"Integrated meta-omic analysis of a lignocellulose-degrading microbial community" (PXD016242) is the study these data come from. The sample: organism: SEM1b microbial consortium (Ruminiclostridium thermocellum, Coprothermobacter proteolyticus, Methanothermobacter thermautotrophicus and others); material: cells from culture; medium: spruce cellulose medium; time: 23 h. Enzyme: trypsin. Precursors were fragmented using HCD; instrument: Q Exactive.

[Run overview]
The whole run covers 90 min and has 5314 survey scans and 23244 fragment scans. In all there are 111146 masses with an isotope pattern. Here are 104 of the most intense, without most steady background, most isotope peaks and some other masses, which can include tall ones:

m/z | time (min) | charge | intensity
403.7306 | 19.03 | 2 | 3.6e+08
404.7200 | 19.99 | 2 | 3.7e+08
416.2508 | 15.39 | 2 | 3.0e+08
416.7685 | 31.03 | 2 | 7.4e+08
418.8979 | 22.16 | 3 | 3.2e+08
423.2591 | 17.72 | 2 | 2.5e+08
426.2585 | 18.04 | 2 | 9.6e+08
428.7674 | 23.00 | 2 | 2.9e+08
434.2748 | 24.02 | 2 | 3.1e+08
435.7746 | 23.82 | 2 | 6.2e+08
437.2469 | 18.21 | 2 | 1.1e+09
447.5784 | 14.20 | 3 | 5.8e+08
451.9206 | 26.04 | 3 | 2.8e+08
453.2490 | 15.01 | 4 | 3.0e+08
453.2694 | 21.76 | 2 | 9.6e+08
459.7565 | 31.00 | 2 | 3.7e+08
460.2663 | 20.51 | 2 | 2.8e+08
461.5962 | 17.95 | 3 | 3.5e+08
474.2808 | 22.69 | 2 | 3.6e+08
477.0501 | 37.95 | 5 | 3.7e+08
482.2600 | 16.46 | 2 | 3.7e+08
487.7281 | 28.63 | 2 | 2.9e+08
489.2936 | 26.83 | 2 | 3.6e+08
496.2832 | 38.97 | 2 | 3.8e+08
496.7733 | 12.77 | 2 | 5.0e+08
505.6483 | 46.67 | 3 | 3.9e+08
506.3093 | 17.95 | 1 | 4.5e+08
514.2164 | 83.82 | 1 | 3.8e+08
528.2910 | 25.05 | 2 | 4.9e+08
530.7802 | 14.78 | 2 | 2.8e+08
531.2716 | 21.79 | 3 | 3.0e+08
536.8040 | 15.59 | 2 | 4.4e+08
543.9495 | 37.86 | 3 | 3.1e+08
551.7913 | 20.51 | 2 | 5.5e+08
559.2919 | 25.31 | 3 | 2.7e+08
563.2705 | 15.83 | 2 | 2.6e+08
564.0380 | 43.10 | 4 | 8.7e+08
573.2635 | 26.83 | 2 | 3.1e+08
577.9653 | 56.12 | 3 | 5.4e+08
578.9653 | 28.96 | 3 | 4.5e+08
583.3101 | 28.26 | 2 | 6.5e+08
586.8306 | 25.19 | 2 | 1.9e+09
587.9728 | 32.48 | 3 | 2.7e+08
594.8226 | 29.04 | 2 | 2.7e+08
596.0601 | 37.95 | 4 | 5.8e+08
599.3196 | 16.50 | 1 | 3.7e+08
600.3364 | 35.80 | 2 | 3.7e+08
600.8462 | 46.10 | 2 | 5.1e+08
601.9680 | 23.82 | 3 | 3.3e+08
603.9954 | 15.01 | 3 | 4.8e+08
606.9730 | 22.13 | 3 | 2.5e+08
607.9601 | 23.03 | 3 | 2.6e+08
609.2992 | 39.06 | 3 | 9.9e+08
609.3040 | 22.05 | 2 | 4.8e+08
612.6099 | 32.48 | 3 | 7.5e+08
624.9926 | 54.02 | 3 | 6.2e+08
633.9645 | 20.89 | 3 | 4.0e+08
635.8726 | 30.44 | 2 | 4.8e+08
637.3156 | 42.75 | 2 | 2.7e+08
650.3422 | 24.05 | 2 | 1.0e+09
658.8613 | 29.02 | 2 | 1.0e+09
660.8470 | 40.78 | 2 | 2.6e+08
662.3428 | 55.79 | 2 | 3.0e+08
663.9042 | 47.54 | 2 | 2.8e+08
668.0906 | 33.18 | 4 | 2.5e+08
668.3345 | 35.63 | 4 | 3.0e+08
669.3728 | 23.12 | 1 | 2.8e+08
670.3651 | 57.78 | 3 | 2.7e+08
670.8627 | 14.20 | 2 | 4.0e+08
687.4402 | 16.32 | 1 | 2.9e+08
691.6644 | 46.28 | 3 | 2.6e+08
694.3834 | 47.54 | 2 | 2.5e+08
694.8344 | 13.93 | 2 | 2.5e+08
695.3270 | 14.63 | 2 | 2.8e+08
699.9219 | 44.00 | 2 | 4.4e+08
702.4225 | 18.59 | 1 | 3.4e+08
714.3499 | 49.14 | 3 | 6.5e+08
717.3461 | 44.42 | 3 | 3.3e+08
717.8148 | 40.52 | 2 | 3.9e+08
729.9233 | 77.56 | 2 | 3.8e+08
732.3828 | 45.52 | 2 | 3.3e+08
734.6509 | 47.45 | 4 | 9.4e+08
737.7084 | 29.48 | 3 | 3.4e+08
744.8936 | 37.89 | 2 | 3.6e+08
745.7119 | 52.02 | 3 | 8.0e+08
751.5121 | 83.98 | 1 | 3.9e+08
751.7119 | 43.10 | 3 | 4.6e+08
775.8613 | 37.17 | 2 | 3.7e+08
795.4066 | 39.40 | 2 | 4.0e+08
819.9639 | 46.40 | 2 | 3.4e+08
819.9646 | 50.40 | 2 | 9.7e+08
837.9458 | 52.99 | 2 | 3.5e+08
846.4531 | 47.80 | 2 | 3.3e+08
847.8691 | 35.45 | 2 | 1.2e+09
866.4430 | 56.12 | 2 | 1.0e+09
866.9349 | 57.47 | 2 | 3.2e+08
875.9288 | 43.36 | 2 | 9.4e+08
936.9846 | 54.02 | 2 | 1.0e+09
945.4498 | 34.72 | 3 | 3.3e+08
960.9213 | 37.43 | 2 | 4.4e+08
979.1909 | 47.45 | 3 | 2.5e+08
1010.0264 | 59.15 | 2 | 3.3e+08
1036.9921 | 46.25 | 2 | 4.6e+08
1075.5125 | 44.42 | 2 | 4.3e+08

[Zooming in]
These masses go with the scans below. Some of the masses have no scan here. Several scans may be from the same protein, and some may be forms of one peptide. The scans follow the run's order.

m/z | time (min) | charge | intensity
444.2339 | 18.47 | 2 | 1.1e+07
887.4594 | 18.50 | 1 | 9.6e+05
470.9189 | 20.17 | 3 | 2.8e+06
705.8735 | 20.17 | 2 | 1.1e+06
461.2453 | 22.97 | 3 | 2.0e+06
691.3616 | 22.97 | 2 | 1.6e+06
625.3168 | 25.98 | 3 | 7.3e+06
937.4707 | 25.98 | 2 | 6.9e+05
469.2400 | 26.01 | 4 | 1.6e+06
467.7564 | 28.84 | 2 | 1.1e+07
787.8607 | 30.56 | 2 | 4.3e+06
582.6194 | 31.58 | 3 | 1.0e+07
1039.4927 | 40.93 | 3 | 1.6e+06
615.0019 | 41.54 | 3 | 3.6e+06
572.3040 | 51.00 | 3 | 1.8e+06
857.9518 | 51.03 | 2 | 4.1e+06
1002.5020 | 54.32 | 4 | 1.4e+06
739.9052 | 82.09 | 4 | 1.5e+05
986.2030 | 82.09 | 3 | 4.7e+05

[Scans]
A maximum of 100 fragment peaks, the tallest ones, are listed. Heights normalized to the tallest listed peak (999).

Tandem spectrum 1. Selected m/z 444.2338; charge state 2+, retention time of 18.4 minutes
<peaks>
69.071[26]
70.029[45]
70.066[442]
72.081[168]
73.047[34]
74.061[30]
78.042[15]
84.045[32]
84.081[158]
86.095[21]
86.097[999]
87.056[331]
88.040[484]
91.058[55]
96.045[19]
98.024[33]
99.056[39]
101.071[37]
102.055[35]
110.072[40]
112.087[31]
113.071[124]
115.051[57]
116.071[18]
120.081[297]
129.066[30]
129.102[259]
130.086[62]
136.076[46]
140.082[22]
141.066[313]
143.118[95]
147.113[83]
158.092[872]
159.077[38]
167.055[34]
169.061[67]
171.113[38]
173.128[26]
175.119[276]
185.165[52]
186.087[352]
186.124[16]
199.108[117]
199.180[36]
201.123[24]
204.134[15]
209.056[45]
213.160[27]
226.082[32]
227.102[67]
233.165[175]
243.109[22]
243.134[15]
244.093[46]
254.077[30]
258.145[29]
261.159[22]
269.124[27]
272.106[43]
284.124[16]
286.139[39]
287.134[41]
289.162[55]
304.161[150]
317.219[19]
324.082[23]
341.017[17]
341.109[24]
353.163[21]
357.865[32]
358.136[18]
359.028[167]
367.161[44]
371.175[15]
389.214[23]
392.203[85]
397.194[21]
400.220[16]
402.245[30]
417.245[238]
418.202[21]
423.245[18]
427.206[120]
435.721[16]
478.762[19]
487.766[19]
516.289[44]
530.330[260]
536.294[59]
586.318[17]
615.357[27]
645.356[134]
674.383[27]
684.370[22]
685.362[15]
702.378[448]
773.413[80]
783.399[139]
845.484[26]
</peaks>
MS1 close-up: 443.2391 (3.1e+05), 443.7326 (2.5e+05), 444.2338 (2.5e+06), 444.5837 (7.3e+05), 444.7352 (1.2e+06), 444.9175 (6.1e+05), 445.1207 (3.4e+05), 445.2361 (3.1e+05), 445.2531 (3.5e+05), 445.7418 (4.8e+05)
Putative IDs:
1. NAGDLIER	0.99
Protein: Hydrogenase, Fe-only (Cthe_0430, A3DCI9, Acetivibrio thermocellus)
Peak identities: 175.119 y1, 304.161 y2, 417.245 y3, 530.330 y4, 645.356 y5, 702.378 y6, 773.413 y7, 186.087 b2, 243.109 b3, 358.136 b4, 287.134 y2-NH3, 400.220 y3-NH3, 684.370 y6-H2O, 169.061 b2-NH3, 226.082 b3-NH3, 341.109 b4-NH3, 87.056 a1, 158.092 a2, 435.721 precursor-NH3++, 101.071 int. AG-CO, 129.066 int. AG, 243.134 int. IE, 244.093 int. AGD, 286.139 int. GDL, 84.045 immonium E-H2O, 86.097 immonium L/I, 88.040 immonium D, 102.055 immonium E, 112.087 immonium R-NH3

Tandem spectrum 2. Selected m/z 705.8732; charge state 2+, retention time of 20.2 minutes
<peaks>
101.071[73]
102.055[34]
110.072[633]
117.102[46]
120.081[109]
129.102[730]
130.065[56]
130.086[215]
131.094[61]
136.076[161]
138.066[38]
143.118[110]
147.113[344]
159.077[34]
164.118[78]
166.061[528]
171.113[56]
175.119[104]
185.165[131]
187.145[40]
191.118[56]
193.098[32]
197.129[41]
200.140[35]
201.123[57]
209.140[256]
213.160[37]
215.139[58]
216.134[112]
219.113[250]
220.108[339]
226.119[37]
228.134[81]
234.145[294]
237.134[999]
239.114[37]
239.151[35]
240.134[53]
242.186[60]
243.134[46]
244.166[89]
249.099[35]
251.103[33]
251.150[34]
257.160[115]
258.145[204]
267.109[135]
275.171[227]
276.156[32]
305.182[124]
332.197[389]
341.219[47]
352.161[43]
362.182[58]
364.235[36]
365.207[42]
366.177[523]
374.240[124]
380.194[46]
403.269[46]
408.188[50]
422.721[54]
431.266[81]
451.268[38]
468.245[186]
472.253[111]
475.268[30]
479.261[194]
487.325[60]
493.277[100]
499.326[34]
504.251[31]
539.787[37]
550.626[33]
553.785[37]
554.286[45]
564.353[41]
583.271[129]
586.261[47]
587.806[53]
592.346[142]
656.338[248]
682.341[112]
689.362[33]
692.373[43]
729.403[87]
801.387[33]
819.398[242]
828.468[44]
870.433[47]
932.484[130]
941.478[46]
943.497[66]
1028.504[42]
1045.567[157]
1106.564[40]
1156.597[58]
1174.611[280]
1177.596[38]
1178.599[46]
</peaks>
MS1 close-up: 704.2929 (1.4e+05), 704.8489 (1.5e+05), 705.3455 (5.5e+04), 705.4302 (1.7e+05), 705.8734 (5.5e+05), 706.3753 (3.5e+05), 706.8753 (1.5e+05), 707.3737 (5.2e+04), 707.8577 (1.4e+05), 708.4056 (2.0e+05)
Putative IDs:
1. VHELLHVDYASK	0.99
Protein: Hydrogenase, Fe-only (Cthe_0430, A3DCI9, Acetivibrio thermocellus)
Peak identities: 147.113 y1, 234.145 y2, 305.182 y3, 468.245 y4, 583.271 y5, 682.341 y6, 819.398 y7, 932.484 y8, 1045.567 y9, 1174.611 y10, 587.806 y10++, 656.338 y11++, 237.134 b2, 366.177 b3, 479.261 b4, 592.346 b5, 729.403 b6, 365.207 b6++, 828.468 b7, 943.497 b8, 472.253 b8++, 1106.564 b9, 553.785 b9++, 1177.596 b10, 129.102 y1-H2O, 130.086 y1-NH3, 216.134 y2-H2O, 801.387 y7-H2O, 1156.597 y10-H2O, 209.140 a2, 451.268 a4, 564.353 a5, 159.077 int. AS, 215.139 int. EL-CO, 239.114 int. HE-CO, 243.134 int. EL, 249.099 int. HE-H2O, 251.150 int. LH, 267.109 int. HE, 352.161 int. HVD, 362.182 int. HEL-H2O, 364.235 int. LLH, 380.194 int. HEL, 493.277 int. HELL, 102.055 immonium E, 110.072 immonium H, 136.076 immonium Y, 554.286 b9++ iso1, 1178.599 b10 iso1

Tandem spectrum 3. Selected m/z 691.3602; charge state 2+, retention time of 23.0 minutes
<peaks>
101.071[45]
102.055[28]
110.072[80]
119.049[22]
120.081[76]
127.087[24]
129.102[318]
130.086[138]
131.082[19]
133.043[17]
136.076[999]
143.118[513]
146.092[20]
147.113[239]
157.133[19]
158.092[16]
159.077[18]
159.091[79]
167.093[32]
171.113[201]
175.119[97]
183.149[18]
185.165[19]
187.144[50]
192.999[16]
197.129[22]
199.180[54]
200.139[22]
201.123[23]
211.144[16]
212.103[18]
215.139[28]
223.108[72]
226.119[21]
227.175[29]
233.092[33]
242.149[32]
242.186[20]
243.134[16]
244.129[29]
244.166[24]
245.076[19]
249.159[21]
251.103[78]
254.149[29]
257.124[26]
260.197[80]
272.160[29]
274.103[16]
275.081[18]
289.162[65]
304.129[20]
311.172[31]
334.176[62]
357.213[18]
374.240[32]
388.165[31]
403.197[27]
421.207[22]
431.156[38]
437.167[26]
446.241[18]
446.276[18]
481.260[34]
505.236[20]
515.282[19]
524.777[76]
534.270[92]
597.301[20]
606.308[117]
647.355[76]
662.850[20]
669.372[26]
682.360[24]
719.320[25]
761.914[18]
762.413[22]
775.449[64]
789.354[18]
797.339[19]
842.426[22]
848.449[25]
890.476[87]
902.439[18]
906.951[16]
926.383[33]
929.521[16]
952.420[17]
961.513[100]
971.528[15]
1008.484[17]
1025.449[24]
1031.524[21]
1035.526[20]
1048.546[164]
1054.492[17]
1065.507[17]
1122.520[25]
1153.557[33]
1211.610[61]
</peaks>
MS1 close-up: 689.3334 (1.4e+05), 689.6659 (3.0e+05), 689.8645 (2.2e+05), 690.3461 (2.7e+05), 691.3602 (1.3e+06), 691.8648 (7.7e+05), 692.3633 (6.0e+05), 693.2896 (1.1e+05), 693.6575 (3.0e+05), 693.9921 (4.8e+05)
Putative IDs:
1. GLYSADKLC[Carbamidomethyl]NIK	0.99
Protein: Hydrogenase, Fe-only (Cthe_0430, A3DCI9, Acetivibrio thermocellus)
Peak identities: 147.113 y1, 260.197 y2, 374.240 y3, 534.270 y4, 647.355 y5, 775.449 y6, 890.476 y7, 961.513 y8, 481.260 y8++, 1048.546 y9, 524.777 y9++, 1211.610 y10, 606.308 y10++, 662.850 y11++, 171.113 b2, 334.176 b3, 421.207 b4, 848.449 b8, 1008.484 b9, 1122.520 b10, 129.102 y1-H2O, 130.086 y1-NH3, 242.186 y2-H2O, 357.213 y3-NH3, 1031.524 y9-NH3, 597.301 y10-H2O++, 403.197 b4-H2O, 143.118 a2, 682.360 precursor-H2O++, 131.082 int. SA-CO, 159.077 int. SA, 223.108 int. YS-CO, 233.092 int. YS-H2O, 244.129 int. DK, 251.103 int. YS, 274.103 int. SAD, 275.081 int. C[Carbamidomethyl]N, 388.165 int. LC[Carbamidomethyl]N, 437.167 int. YSAD, 133.043 immonium C(cam), 136.076 immonium Y

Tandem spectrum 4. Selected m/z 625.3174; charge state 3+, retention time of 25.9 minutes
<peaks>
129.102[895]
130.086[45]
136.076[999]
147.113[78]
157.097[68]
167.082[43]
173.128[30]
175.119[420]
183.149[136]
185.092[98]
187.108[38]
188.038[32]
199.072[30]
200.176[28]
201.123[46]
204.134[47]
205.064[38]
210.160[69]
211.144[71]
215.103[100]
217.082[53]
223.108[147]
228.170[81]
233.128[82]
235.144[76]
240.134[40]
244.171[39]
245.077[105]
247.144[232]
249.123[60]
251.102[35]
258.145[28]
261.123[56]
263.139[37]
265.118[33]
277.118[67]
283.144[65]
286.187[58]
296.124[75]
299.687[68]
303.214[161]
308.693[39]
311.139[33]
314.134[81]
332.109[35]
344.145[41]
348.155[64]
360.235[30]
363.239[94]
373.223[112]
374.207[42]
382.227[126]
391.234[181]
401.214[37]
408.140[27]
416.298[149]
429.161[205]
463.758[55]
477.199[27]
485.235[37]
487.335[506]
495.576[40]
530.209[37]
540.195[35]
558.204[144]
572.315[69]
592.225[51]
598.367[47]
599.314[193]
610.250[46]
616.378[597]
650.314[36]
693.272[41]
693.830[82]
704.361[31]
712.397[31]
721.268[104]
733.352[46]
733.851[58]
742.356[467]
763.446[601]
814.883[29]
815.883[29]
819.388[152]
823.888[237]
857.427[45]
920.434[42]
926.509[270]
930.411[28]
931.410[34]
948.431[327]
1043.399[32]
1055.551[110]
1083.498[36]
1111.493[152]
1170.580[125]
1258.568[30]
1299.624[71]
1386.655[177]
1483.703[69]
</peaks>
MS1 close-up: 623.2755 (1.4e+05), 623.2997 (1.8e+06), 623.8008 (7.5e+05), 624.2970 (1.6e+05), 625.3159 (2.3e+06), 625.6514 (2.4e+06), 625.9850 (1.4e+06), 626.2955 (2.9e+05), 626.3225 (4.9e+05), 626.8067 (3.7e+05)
Putative IDs:
1. KVYPSEDEYFEAIKR	0.99
Protein: PTS system fructose/mannose-specific IIC component (COPRO5265_1497, B5Y675, Coprothermobacter proteolyticus)
Peak identities: 175.119 y1, 303.214 y2, 416.298 y3, 487.335 y4, 244.171 y4++, 616.378 y5, 308.693 y5++, 763.446 y6, 382.227 y6++, 926.509 y7, 463.758 y7++, 1055.551 y8, 1170.580 y9, 1299.624 y10, 650.314 y10++, 1386.655 y11, 693.830 y11++, 1483.703 y12, 742.356 y12++, 823.888 y13++, 228.170 b2, 391.234 b3, 704.361 b6, 819.388 b7, 948.431 b8, 1111.493 b9, 1258.568 b10, 286.187 y2-NH3, 598.367 y5-H2O, 299.687 y5-H2O++, 733.352 y12-H2O++, 814.883 y13-H2O++, 210.160 b2-H2O, 211.144 b2-NH3, 373.223 b3-H2O, 374.207 b3-NH3, 931.410 b8-NH3, 200.176 a2, 363.239 a3, 920.434 a8, 1083.498 a9, 157.097 int. PS-CO, 167.082 int. PS-H2O, 185.092 int. PS, 199.072 int. SE-H2O, 217.082 int. SE, 233.128 int. YP-CO, 235.144 int. VY-CO, 245.077 int. ED, 249.123 int. FE-CO, 261.123 int. YP, 263.139 int. VY, 277.118 int. FE, 283.144 int. YF-CO, 296.124 int. PSE-H2O, 311.139 int. YF, 314.134 int. PSE, 332.109 int. SED, 348.155 int. YPS, 408.140 int. DEY, 429.161 int. PSED, 477.199 int. YPSE, 558.204 int. PSEDE, 721.268 int. PSEDEY, 136.076 immonium Y, 733.851 y12-H2O++ iso1

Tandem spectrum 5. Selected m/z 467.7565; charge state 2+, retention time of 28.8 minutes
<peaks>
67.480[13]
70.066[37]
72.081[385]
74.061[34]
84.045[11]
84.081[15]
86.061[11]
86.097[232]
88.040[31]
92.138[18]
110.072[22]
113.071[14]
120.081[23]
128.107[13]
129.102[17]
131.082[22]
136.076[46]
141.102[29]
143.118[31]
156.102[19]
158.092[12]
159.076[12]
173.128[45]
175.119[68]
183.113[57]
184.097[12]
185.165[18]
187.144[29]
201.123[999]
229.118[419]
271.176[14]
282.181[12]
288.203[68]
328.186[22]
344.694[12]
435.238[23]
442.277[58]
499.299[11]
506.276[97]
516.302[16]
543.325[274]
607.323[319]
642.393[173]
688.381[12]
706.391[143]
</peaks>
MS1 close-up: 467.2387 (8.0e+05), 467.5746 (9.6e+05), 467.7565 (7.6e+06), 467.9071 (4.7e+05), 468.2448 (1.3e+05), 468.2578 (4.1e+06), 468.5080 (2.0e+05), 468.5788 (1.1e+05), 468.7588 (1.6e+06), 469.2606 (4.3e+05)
Putative IDs:
1. DLVTAM[Oxidation]LR	0.99
Protein: PTS system fructose/mannose-specific IIC component (COPRO5265_1497, B5Y675, Coprothermobacter proteolyticus)
Peak identities: 175.119 y1, 288.203 y2, 435.238 y3, 506.276 y4, 607.323 y5, 706.391 y6, 229.118 b2, 328.186 b3, 158.092 y1-NH3, 271.176 y2-NH3, 442.277 y4-CH4SO, 543.325 y5-CH4SO, 642.393 y6-CH4SO, 688.381 y6-H2O, 344.694 y6-H2O++, 88.040 a1, 201.123 a2, 72.081 immonium V, 74.061 immonium T, 86.097 immonium L/I

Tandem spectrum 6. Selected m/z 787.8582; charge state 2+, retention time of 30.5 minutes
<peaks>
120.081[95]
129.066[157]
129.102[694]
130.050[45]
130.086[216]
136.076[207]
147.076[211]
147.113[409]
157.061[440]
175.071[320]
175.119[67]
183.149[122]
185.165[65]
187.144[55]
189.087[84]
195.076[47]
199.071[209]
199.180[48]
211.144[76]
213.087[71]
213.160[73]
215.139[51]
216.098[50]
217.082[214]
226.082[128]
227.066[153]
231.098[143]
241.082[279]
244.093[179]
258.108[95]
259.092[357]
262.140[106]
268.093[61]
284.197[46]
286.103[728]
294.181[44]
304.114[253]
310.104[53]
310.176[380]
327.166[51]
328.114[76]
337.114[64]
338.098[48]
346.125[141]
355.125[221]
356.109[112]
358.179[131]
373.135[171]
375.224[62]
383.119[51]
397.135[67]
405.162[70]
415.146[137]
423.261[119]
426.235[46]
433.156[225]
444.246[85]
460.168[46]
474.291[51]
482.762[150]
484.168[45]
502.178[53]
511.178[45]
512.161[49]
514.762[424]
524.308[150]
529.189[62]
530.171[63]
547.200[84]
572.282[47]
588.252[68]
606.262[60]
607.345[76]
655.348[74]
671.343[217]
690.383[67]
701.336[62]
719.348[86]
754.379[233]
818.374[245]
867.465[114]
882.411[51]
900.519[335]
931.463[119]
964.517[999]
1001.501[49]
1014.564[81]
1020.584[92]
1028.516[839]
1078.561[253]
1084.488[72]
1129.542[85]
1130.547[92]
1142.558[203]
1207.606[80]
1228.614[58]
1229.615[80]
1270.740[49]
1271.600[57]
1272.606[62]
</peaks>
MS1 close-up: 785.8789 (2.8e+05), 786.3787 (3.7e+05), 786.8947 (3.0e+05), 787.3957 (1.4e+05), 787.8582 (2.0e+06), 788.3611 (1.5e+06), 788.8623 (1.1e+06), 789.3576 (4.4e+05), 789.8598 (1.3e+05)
Putative IDs:
1. SSEENPLM[Oxidation]M[Oxidation]TLYK	0.99
Protein: Hydrogenase, Fe-only (Cthe_0430, A3DCI9, Acetivibrio thermocellus)
Peak identities: 147.113 y1, 310.176 y2, 423.261 y3, 524.308 y4, 671.343 y5, 818.374 y6, 931.463 y7, 1028.516 y8, 514.762 y8++, 1142.558 y9, 1271.600 y10, 175.071 b2, 304.114 b3, 433.156 b4, 547.200 b5, 129.102 y1-H2O, 130.086 y1-NH3, 607.345 y5-CH4SO, 754.379 y6-CH4SO, 867.465 y7-CH4SO, 964.517 y8-CH4SO, 482.762 y8-CH4SO++, 1078.561 y9-CH4SO, 1207.606 y10-CH4SO, 157.061 b2-H2O, 286.103 b3-H2O, 415.146 b4-H2O, 529.189 b5-H2O, 530.171 b5-NH3, 147.076 a2, 405.162 a4, 183.149 int. PL-CO, 187.144 int. TL-CO, 189.087 int. SE-CO, 199.071 int. SE-H2O, 211.144 int. PL, 215.139 int. TL, 216.098 int. EN-CO, 217.082 int. SE, 226.082 int. EN-H2O, 231.098 int. EE-CO, 241.082 int. EE-H2O, 244.093 int. EN, 259.092 int. EE, 328.114 int. SEE-H2O, 346.125 int. SEE, 355.125 int. EEN-H2O, 358.179 int. PLM[Oxidation], 373.135 int. EEN, 460.168 int. SEEN, 606.262 int. PLM[Oxidation]M[Oxidation]T, 719.348 int. PLM[Oxidation]M[Oxidation]TL, 136.076 immonium Y, 1272.606 y10 iso1

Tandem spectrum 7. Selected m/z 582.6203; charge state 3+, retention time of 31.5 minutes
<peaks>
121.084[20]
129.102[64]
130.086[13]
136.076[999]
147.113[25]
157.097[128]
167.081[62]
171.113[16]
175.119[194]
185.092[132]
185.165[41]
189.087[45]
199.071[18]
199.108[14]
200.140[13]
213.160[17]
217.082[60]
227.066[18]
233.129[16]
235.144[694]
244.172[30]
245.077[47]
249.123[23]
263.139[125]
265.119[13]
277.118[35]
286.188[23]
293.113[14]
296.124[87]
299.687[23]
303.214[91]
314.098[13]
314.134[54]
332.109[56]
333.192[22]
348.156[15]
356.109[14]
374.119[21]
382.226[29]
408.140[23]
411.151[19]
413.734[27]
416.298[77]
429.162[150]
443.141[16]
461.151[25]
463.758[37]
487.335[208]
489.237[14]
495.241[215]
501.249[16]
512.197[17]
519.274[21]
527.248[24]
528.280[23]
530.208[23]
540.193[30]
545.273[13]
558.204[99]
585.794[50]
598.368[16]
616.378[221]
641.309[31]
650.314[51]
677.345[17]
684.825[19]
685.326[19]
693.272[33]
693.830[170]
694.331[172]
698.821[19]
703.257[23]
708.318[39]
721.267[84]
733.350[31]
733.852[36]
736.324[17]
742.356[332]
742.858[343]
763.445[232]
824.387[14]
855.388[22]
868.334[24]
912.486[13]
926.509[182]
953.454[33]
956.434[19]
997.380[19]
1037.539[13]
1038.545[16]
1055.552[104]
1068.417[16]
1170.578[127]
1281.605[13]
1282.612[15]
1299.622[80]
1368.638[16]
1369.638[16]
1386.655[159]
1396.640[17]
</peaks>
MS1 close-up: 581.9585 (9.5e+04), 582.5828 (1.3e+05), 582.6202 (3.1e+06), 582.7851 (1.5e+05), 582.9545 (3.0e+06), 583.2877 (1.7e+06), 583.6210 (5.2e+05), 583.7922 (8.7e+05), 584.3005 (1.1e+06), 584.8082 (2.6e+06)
Relative to scan 4, this peptide measures about 128.09 Da lighter. Recurring here: that scan's y7++, y8, y9, y10, y10++, y11, y11++ and y12++. Moved by the same mass: scan 4's b3 to 263.139 (b2 here).
Putative IDs:
1. VYPSEDEYFEAIKR	0.99
Protein: PTS system fructose/mannose-specific IIC component (COPRO5265_1497, B5Y675, Coprothermobacter proteolyticus)
Peak identities: 175.119 y1, 303.214 y2, 416.298 y3, 487.335 y4, 244.172 y4++, 616.378 y5, 763.445 y6, 382.226 y6++, 926.509 y7, 463.758 y7++, 1055.552 y8, 528.280 y8++, 1170.578 y9, 585.794 y9++, 1299.622 y10, 650.314 y10++, 1386.655 y11, 693.830 y11++, 742.356 y12++, 495.241 y12+++, 263.139 b2, 286.188 y2-NH3, 200.140 y3-NH3++, 598.368 y5-H2O, 299.687 y5-H2O++, 1037.539 y8-H2O, 519.274 y8-H2O++, 1281.605 y10-H2O, 641.309 y10-H2O++, 1368.638 y11-H2O, 1369.638 y11-NH3, 684.825 y11-H2O++, 733.350 y12-H2O++, 235.144 a2, 157.097 int. PS-CO, 167.081 int. PS-H2O, 185.092 int. PS, 189.087 int. SE-CO, 199.071 int. SE-H2O, 217.082 int. SE, 227.066 int. ED-H2O, 245.077 int. ED, 249.123 int. FE-CO, 265.119 int. EY-CO, 277.118 int. FE, 293.113 int. EY, 296.124 int. PSE-H2O, 314.098 int. SED-H2O, 314.134 int. PSE, 332.109 int. SED, 348.156 int. YPS, 356.109 int. EDE-H2O, 374.119 int. EDE, 408.140 int. DEY, 429.162 int. PSED, 461.151 int. SEDE, 558.204 int. PSEDE, 721.267 int. PSEDEY, 136.076 immonium Y, 685.326 y11-H2O++ iso1, 694.331 y11++ iso1, 733.852 y12-H2O++ iso1, 742.858 y12++ iso1, 1038.545 y8-H2O iso1, 1282.612 y10-H2O iso1

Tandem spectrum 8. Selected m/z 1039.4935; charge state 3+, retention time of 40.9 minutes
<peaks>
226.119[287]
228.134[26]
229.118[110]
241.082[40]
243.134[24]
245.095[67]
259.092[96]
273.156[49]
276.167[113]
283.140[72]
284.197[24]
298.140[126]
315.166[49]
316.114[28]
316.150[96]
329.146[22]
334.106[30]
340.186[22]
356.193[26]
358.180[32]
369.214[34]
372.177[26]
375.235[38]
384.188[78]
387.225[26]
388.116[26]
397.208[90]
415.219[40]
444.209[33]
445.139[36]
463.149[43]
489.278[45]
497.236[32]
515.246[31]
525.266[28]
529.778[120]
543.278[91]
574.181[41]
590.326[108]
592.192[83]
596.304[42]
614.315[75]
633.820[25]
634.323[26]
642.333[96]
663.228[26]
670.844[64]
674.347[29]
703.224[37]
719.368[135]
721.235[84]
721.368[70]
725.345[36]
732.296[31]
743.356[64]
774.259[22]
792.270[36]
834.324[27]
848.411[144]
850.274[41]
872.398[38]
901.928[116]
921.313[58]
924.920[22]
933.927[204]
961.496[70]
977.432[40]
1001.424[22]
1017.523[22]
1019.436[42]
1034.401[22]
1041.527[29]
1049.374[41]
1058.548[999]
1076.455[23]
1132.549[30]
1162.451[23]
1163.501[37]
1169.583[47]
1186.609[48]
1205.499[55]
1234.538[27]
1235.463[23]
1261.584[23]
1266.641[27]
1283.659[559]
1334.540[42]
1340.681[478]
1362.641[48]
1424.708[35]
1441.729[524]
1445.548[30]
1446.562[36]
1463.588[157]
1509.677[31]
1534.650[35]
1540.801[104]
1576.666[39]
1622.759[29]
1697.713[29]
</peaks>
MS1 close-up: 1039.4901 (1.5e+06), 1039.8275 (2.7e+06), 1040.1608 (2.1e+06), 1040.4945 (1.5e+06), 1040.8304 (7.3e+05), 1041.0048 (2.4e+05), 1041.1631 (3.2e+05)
Putative IDs:
1. VESVQAEEM[Oxidation]GEEELVTGPQPLEETNVTR	0.99
Protein: PTS system fructose/mannose-specific IIC component (COPRO5265_1497, B5Y675, Coprothermobacter proteolyticus)
Peak identities: 276.167 y2, 375.235 y3, 489.278 y4, 590.326 y5, 719.368 y6, 848.411 y7, 961.496 y8, 1058.548 y9, 529.778 y9++, 1186.609 y10, 1283.659 y11, 642.333 y11++, 1340.681 y12, 670.844 y12++, 1441.729 y13, 721.368 y13++, 1540.801 y14, 229.118 b2, 316.150 b3, 415.219 b4, 543.278 b5, 614.315 b6, 743.356 b7, 872.398 b8, 1019.436 b9, 1076.455 b10, 1205.499 b11, 1334.540 b12, 1463.588 b13, 1576.666 b14, 1041.527 y9-NH3, 1169.583 y10-NH3, 1266.641 y11-NH3, 633.820 y11-NH3++, 1424.708 y13-NH3, 298.140 b3-H2O, 397.208 b4-H2O, 525.266 b5-H2O, 596.304 b6-H2O, 725.345 b7-H2O, 1001.424 b9-H2O, 1446.562 b13-NH3, 387.225 a4, 226.119 int. PQ, 228.134 int. VQ, 241.082 int. EE-H2O, 243.134 int. EL, 259.092 int. EE, 283.140 int. GPQ, 315.166 int. SVQ, 316.114 int. GEE, 329.146 int. QAE, 334.106 int. EM[Oxidation]G, 340.186 int. PLE, 372.177 int. EEL, 384.188 int. TGPQ, 444.209 int. ESVQ, 463.149 int. EEM[Oxidation]G, 634.323 y11-NH3++ iso1

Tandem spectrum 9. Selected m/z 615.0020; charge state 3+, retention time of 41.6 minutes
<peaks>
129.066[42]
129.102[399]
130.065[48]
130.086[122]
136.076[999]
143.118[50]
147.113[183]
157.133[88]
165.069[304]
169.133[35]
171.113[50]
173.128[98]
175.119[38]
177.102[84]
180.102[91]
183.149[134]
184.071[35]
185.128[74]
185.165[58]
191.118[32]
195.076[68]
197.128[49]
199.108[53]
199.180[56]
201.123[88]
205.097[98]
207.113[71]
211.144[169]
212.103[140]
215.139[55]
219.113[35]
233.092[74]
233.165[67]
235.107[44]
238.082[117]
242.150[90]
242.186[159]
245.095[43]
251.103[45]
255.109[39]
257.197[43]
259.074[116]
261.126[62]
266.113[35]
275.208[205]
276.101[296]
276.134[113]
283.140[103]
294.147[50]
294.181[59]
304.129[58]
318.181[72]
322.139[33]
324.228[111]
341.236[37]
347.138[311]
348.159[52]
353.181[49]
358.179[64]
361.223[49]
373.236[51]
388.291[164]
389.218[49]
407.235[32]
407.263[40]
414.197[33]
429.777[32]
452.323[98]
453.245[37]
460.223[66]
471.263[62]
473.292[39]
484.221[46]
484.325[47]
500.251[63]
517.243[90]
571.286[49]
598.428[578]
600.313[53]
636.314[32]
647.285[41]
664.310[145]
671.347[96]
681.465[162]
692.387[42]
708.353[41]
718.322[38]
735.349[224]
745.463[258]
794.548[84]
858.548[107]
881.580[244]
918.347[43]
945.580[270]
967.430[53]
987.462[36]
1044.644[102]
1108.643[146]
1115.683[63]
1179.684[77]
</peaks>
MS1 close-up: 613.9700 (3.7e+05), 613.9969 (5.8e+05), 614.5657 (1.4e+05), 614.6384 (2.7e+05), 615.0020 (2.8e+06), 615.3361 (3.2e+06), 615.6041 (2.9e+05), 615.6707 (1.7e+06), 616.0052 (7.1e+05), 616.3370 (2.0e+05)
Putative IDs:
1. M[Oxidation]QALGFAYSIM[Oxidation]PILKK	0.99
Protein: PTS system fructose/mannose-specific IIC component (COPRO5265_1497, B5Y675, Coprothermobacter proteolyticus)
Peak identities: 147.113 y1, 275.208 y2, 388.291 y3, 598.428 y5, 745.463 y6, 373.236 y6++, 858.548 y7, 429.777 y7++, 945.580 y8, 473.292 y8++, 1108.643 y9, 1179.684 y10, 692.387 y12++, 276.101 b2, 347.138 b3, 460.223 b4, 517.243 b5, 664.310 b6, 735.349 b7, 129.102 y1-H2O, 130.086 y1-NH3, 257.197 y2-H2O, 681.465 y6-CH4SO, 341.236 y6-CH4SO++, 794.548 y7-CH4SO, 881.580 y8-CH4SO, 1044.644 y9-CH4SO, 1115.683 y10-CH4SO, 212.103 b2-CH4SO, 259.074 b2-NH3, 283.140 b3-CH4SO, 453.245 b5-CH4SO, 600.313 b6-CH4SO, 647.285 b6-NH3, 671.347 b7-CH4SO, 718.322 b7-NH3, 967.430 b9-H2O, 636.314 a6, 143.118 int. LG-CO, 157.133 int. AL-CO, 171.113 int. LG, 173.128 int. SI-CO, 177.102 int. GF-CO, 183.149 int. PI-CO, 185.128 int. AL, 191.118 int. FA-CO, 201.123 int. SI, 205.097 int. GF, 207.113 int. AY-CO, 211.144 int. PI, 219.113 int. FA, 233.092 int. YS-H2O, 235.107 int. AY, 242.150 int. ALG, 242.186 int. LK, 245.095 int. M[Oxidation]P, 251.103 int. YS, 261.126 int. IM[Oxidation], 276.134 int. GFA, 304.129 int. AYS-H2O, 318.181 int. LGF, 322.139 int. AYS, 324.228 int. PIL, 348.159 int. SIM[Oxidation], 358.179 int. IM[Oxidation]P, 389.218 int. ALGF, 452.323 int. PILK, 471.263 int. IM[Oxidation]PI, 136.076 immonium Y

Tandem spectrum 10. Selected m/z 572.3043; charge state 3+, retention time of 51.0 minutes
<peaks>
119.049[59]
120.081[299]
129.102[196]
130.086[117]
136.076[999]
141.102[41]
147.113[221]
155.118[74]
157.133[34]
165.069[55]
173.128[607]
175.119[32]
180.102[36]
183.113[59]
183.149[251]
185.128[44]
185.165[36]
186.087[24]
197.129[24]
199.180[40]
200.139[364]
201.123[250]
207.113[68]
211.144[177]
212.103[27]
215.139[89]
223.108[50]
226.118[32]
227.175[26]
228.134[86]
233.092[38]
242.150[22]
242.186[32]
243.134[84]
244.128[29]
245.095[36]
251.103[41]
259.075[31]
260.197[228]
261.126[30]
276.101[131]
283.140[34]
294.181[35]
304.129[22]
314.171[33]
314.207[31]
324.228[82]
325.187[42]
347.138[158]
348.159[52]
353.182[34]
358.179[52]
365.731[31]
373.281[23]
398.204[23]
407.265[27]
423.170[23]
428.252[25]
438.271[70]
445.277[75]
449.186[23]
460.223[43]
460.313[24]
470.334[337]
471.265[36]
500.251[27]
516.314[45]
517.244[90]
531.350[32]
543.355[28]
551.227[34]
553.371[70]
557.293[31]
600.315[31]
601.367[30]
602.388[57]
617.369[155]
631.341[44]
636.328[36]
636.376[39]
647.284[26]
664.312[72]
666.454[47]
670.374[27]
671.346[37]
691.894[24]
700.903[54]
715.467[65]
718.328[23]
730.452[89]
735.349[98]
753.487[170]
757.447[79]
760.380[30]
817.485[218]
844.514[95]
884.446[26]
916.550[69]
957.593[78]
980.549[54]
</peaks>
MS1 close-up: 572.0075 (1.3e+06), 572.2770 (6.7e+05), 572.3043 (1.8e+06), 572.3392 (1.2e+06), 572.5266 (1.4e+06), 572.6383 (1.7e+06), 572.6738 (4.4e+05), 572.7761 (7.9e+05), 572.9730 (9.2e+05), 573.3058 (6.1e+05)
Relative to scan 9, this peptide measures about 128.09 Da lighter. Shared peaks include scan 9's b2, b3, b4, b5, b6, b7 and y1. Shifted by that mass, divided by the ion's charge: that scan's y3 to 260.197 (y2 here), y5 to 470.334 (y4 here), y6 to 617.369 (y5 here), y7 to 730.452 (y6 here), y7++ to 365.731 (y6++ here).
Putative IDs:
1. M[Oxidation]QALGFAYSIM[Oxidation]PILK	0.99
Protein: PTS system fructose/mannose-specific IIC component (COPRO5265_1497, B5Y675, Coprothermobacter proteolyticus)
Peak identities: 147.113 y1, 260.197 y2, 373.281 y3, 470.334 y4, 617.369 y5, 730.452 y6, 365.731 y6++, 817.485 y7, 980.549 y8, 276.101 b2, 347.138 b3, 460.223 b4, 517.244 b5, 664.312 b6, 735.349 b7, 129.102 y1-H2O, 130.086 y1-NH3, 242.186 y2-H2O, 553.371 y5-CH4SO, 666.454 y6-CH4SO, 753.487 y7-CH4SO, 916.550 y8-CH4SO, 212.103 b2-CH4SO, 259.075 b2-NH3, 283.140 b3-CH4SO, 600.315 b6-CH4SO, 647.284 b6-NH3, 671.346 b7-CH4SO, 718.328 b7-NH3, 157.133 int. AL-CO, 173.128 int. SI-CO, 183.113 int. SI-H2O, 183.149 int. PI-CO, 185.128 int. AL, 199.180 int. IL-CO, 201.123 int. SI, 211.144 int. PI, 223.108 int. YS-CO, 227.175 int. IL, 233.092 int. YS-H2O, 242.150 int. ALG, 245.095 int. M[Oxidation]P, 251.103 int. YS, 261.126 int. IM[Oxidation], 324.228 int. PIL, 348.159 int. SIM[Oxidation], 358.179 int. IM[Oxidation]P, 471.265 int. IM[Oxidation]PI, 120.081 immonium F, 136.076 immonium Y

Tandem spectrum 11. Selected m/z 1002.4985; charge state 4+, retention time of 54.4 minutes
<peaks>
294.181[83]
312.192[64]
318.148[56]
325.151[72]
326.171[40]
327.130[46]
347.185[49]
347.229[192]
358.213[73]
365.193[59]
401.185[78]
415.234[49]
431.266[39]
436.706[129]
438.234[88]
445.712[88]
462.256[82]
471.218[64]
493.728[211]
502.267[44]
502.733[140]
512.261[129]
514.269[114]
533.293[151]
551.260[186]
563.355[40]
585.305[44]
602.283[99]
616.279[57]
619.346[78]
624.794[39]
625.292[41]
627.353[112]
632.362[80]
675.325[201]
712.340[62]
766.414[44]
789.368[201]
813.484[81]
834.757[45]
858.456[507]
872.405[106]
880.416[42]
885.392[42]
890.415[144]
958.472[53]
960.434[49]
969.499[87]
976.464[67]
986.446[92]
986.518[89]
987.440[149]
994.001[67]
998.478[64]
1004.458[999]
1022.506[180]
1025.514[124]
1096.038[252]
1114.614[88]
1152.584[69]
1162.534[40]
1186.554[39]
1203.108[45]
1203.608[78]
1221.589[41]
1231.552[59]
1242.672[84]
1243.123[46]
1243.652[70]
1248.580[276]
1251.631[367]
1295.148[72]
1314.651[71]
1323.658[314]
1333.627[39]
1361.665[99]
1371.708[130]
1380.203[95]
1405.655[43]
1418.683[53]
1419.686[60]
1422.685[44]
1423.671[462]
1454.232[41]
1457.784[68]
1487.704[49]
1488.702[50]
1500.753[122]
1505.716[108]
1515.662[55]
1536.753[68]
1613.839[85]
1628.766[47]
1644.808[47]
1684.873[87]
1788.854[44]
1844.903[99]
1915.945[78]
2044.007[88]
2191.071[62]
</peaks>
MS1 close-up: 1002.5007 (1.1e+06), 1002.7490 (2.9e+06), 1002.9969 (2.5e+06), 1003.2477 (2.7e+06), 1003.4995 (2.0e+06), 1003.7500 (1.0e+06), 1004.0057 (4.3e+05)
Putative IDs:
1. HLNFYNTNPFIGSPTIFGAAC[Carbamidomethyl]ALEEQKQPEVADSIK	0.99
Protein: PTS system fructose/mannose-specific IIC component (COPRO5265_1497, B5Y675, Coprothermobacter proteolyticus)
Peak identities: 347.229 y3, 462.256 y4, 533.293 y5, 632.362 y6, 858.456 y8, 986.518 y9, 1114.614 y10, 1242.672 y11, 1371.708 y12, 1500.753 y13, 1613.839 y14, 1684.873 y15, 1844.903 y16, 1915.945 y17, 958.472 y17++, 994.001 y18++, 2044.007 y19, 1022.506 y19++, 2191.071 y20, 1096.038 y20++, 1152.584 y21++, 1203.108 y22++, 1251.631 y23++, 834.757 y23+++, 1295.148 y24++, 1323.658 y25++, 1380.203 y26++, 969.499 y27+++, 365.193 b3, 512.261 b4, 675.325 b5, 789.368 b6, 890.415 b7, 445.712 b7++, 1004.458 b8, 502.733 b8++, 551.260 b9++, 1248.580 b10, 624.794 b10++, 1361.665 b11, 1418.683 b12, 1505.716 b13, 1243.123 y23-NH3++, 1314.651 y25-H2O++, 347.185 b3-H2O, 872.405 b7-H2O, 436.706 b7-H2O++, 986.446 b8-H2O, 987.440 b8-NH3, 493.728 b8-H2O++, 1231.552 b10-NH3, 616.279 b10-NH3++, 1487.704 b13-H2O, 1488.702 b13-NH3, 976.464 a8, 294.181 int. PTI-H2O, 312.192 int. PTI, 326.171 int. PEV, 358.213 int. PFI, 415.234 int. PFIG, 502.267 int. PFIGS, 625.292 b10++ iso1, 1203.608 y22++ iso1, 1419.686 b12 iso1

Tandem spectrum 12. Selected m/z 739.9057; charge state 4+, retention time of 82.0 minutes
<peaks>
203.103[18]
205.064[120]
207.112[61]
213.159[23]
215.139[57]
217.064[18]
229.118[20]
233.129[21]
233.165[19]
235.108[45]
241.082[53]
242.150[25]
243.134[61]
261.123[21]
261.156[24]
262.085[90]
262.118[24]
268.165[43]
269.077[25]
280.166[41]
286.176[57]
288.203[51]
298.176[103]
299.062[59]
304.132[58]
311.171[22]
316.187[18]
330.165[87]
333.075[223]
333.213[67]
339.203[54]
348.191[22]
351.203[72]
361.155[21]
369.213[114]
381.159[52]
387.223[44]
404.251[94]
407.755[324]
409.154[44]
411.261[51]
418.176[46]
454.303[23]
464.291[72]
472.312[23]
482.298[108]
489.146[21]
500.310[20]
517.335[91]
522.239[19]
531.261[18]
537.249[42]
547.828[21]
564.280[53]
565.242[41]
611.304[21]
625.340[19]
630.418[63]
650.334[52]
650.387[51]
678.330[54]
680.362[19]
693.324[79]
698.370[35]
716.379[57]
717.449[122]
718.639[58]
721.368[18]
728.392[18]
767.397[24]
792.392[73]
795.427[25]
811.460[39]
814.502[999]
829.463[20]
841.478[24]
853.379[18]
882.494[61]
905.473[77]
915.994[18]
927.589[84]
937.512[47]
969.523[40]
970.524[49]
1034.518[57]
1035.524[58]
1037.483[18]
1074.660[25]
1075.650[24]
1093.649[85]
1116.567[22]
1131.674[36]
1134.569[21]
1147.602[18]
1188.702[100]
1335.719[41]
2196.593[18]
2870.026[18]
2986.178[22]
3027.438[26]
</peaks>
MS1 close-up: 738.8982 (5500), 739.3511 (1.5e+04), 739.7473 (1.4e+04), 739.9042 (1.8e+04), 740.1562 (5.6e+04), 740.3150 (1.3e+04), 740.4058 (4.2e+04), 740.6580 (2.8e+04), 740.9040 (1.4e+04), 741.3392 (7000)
Putative IDs:
1. ALTTITDLASM[Oxidation]FALGVM[Oxidation]GGFIPSILASVK	0.99
Protein: PTS system fructose/mannose-specific IIC component (COPRO5265_1497, B5Y675, Coprothermobacter proteolyticus)
Peak identities: 333.213 y3, 404.251 y4, 517.335 y5, 630.418 y6, 717.449 y7, 814.502 y8, 407.755 y8++, 927.589 y9, 464.291 y9++, 1074.660 y10, 1131.674 y11, 1188.702 y12, 1335.719 y13, 286.176 b3, 387.223 b4, 500.310 b5, 716.379 b7, 829.463 b8, 1134.569 b11, 316.187 y3-NH3, 268.165 b3-H2O, 369.213 b4-H2O, 482.298 b5-H2O, 698.370 b7-H2O, 811.460 b8-H2O, 882.494 b9-H2O, 969.523 b10-H2O, 1116.567 b11-H2O, 472.312 a5, 203.103 int. TT, 205.064 int. M[Oxidation]G, 215.139 int. LT, 229.118 int. DL, 242.150 int. ALG, 262.085 int. M[Oxidation]GG, 262.118 int. GGF, 280.166 int. IPS-H2O, 298.176 int. IPS, 304.132 int. GVM[Oxidation], 330.165 int. ITD, 361.155 int. GVM[Oxidation]G, 409.154 int. M[Oxidation]GGF, 411.261 int. IPSI, 970.524 b10-H2O iso1

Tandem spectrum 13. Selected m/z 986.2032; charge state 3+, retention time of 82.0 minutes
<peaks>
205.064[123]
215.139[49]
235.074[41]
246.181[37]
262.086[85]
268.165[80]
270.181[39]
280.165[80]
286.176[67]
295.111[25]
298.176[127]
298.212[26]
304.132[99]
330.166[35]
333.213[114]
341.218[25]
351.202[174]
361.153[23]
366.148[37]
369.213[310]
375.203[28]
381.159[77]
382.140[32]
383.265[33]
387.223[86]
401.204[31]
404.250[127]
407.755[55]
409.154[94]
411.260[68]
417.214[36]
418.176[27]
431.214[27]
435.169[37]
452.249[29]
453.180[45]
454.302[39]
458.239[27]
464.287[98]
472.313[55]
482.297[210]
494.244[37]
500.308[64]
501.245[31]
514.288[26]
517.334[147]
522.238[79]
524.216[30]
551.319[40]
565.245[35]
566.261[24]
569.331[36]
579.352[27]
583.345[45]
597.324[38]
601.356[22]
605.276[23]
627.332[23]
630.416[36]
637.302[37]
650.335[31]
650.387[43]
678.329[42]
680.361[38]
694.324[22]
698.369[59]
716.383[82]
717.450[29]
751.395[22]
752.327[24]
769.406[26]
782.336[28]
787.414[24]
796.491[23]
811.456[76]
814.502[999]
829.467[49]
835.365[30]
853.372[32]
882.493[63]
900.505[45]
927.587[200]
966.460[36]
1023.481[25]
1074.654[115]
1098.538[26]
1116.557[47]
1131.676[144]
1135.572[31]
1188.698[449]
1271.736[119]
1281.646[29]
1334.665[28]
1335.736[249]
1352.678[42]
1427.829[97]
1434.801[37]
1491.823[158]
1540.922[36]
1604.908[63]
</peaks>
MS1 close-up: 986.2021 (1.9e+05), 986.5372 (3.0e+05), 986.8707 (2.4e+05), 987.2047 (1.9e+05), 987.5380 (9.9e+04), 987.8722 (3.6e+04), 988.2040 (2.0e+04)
The same neutral mass as scan 12, in a different charge state and at about the same time. Recurring here: scan 12's y7, y8, y8++, y9, y10, y11, y12 and y13.
Putative IDs:
1. ALTTITDLASM[Oxidation]FALGVM[Oxidation]GGFIPSILASVK	0.99
Protein: PTS system fructose/mannose-specific IIC component (COPRO5265_1497, B5Y675, Coprothermobacter proteolyticus)
Peak identities: 246.181 y2, 333.213 y3, 404.250 y4, 517.334 y5, 630.416 y6, 717.450 y7, 814.502 y8, 407.755 y8++, 927.587 y9, 1074.654 y10, 1131.676 y11, 1188.698 y12, 1335.736 y13, 1434.801 y14, 1491.823 y15, 1604.908 y16, 286.176 b3, 387.223 b4, 500.308 b5, 601.356 b6, 716.383 b7, 829.467 b8, 900.505 b9, 1281.646 b12, 1352.678 b13, 796.491 y8-H2O, 1271.736 y13-CH4SO, 1427.829 y15-CH4SO, 268.165 b3-H2O, 369.213 b4-H2O, 482.297 b5-H2O, 583.345 b6-H2O, 698.369 b7-H2O, 811.456 b8-H2O, 882.493 b9-H2O, 1116.557 b11-H2O, 1334.665 b13-H2O, 472.313 a5, 205.064 int. M[Oxidation]G, 215.139 int. LT, 235.074 int. SM[Oxidation], 262.086 int. M[Oxidation]GG, 270.181 int. LGV, 280.165 int. IPS-H2O, 295.111 int. M[Oxidation]F, 298.176 int. IPS, 298.212 int. ILA, 304.132 int. GVM[Oxidation], 330.166 int. ITD, 341.218 int. ALGV, 361.153 int. GVM[Oxidation]G, 366.148 int. M[Oxidation]FA, 375.203 int. GGFI, 382.140 int. SM[Oxidation]F, 401.204 int. TDLA, 409.154 int. M[Oxidation]GGF, 411.260 int. IPSI, 417.214 int. LGVM[Oxidation], 431.214 int. TITD, 453.180 int. ASM[Oxidation]F, 569.331 int. PSILAS

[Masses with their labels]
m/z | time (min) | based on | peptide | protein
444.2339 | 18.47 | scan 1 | NAGDLIER | Hydrogenase, Fe-only (A3DCI9)
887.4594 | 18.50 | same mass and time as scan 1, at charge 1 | NAGDLIER | Hydrogenase, Fe-only (A3DCI9)
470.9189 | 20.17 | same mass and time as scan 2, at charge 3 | VHELLHVDYASK | Hydrogenase, Fe-only (A3DCI9)
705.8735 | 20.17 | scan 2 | VHELLHVDYASK | Hydrogenase, Fe-only (A3DCI9)
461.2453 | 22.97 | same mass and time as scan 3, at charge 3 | GLYSADKLC[Carbamidomethyl]NIK | Hydrogenase, Fe-only (A3DCI9)
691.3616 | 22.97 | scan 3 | GLYSADKLC[Carbamidomethyl]NIK | Hydrogenase, Fe-only (A3DCI9)
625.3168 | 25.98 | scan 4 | KVYPSEDEYFEAIKR | PTS system fructose/mannose-specific IIC component (B5Y675)
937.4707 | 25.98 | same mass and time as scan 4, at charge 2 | KVYPSEDEYFEAIKR | PTS system fructose/mannose-specific IIC component (B5Y675)
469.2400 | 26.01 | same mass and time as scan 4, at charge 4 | KVYPSEDEYFEAIKR | PTS system fructose/mannose-specific IIC component (B5Y675)
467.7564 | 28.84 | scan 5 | DLVTAM[Oxidation]LR | PTS system fructose/mannose-specific IIC component (B5Y675)
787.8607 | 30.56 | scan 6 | SSEENPLM[Oxidation]M[Oxidation]TLYK | Hydrogenase, Fe-only (A3DCI9)
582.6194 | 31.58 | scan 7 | VYPSEDEYFEAIKR | PTS system fructose/mannose-specific IIC component (B5Y675)
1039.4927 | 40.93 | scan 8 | VESVQAEEM[Oxidation]GEEELVTGPQPLEETNVTR | PTS system fructose/mannose-specific IIC component (B5Y675)
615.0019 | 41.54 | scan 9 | M[Oxidation]QALGFAYSIM[Oxidation]PILKK | PTS system fructose/mannose-specific IIC component (B5Y675)
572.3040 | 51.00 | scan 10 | M[Oxidation]QALGFAYSIM[Oxidation]PILK | PTS system fructose/mannose-specific IIC component (B5Y675)
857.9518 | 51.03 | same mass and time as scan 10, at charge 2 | M[Oxidation]QALGFAYSIM[Oxidation]PILK | PTS system fructose/mannose-specific IIC component (B5Y675)
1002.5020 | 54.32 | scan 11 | HLNFYNTNPFIGSPTIFGAAC[Carbamidomethyl]ALEEQKQPEVADSIK | PTS system fructose/mannose-specific IIC component (B5Y675)
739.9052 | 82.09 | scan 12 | ALTTITDLASM[Oxidation]FALGVM[Oxidation]GGFIPSILASVK | PTS system fructose/mannose-specific IIC component (B5Y675)
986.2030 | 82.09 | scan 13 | ALTTITDLASM[Oxidation]FALGVM[Oxidation]GGFIPSILASVK | PTS system fructose/mannose-specific IIC component (B5Y675)

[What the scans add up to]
- Scans 1, 2, 3 and 6: 4 peptides of Hydrogenase, Fe-only (Cthe_0430, A3DCI9, Acetivibrio thermocellus). These scans cover residues 474-481, 520-544 and 551-562 of its 566 residues.
- Scans 4, 5, 7, 8, 9, 10, 11, 12 and 13: 8 peptides of PTS system fructose/mannose-specific IIC component (COPRO5265_1497, B5Y675, Coprothermobacter proteolyticus). These scans cover residues 252-279, 281-288, 302-367 and 442-470 of its 544 residues.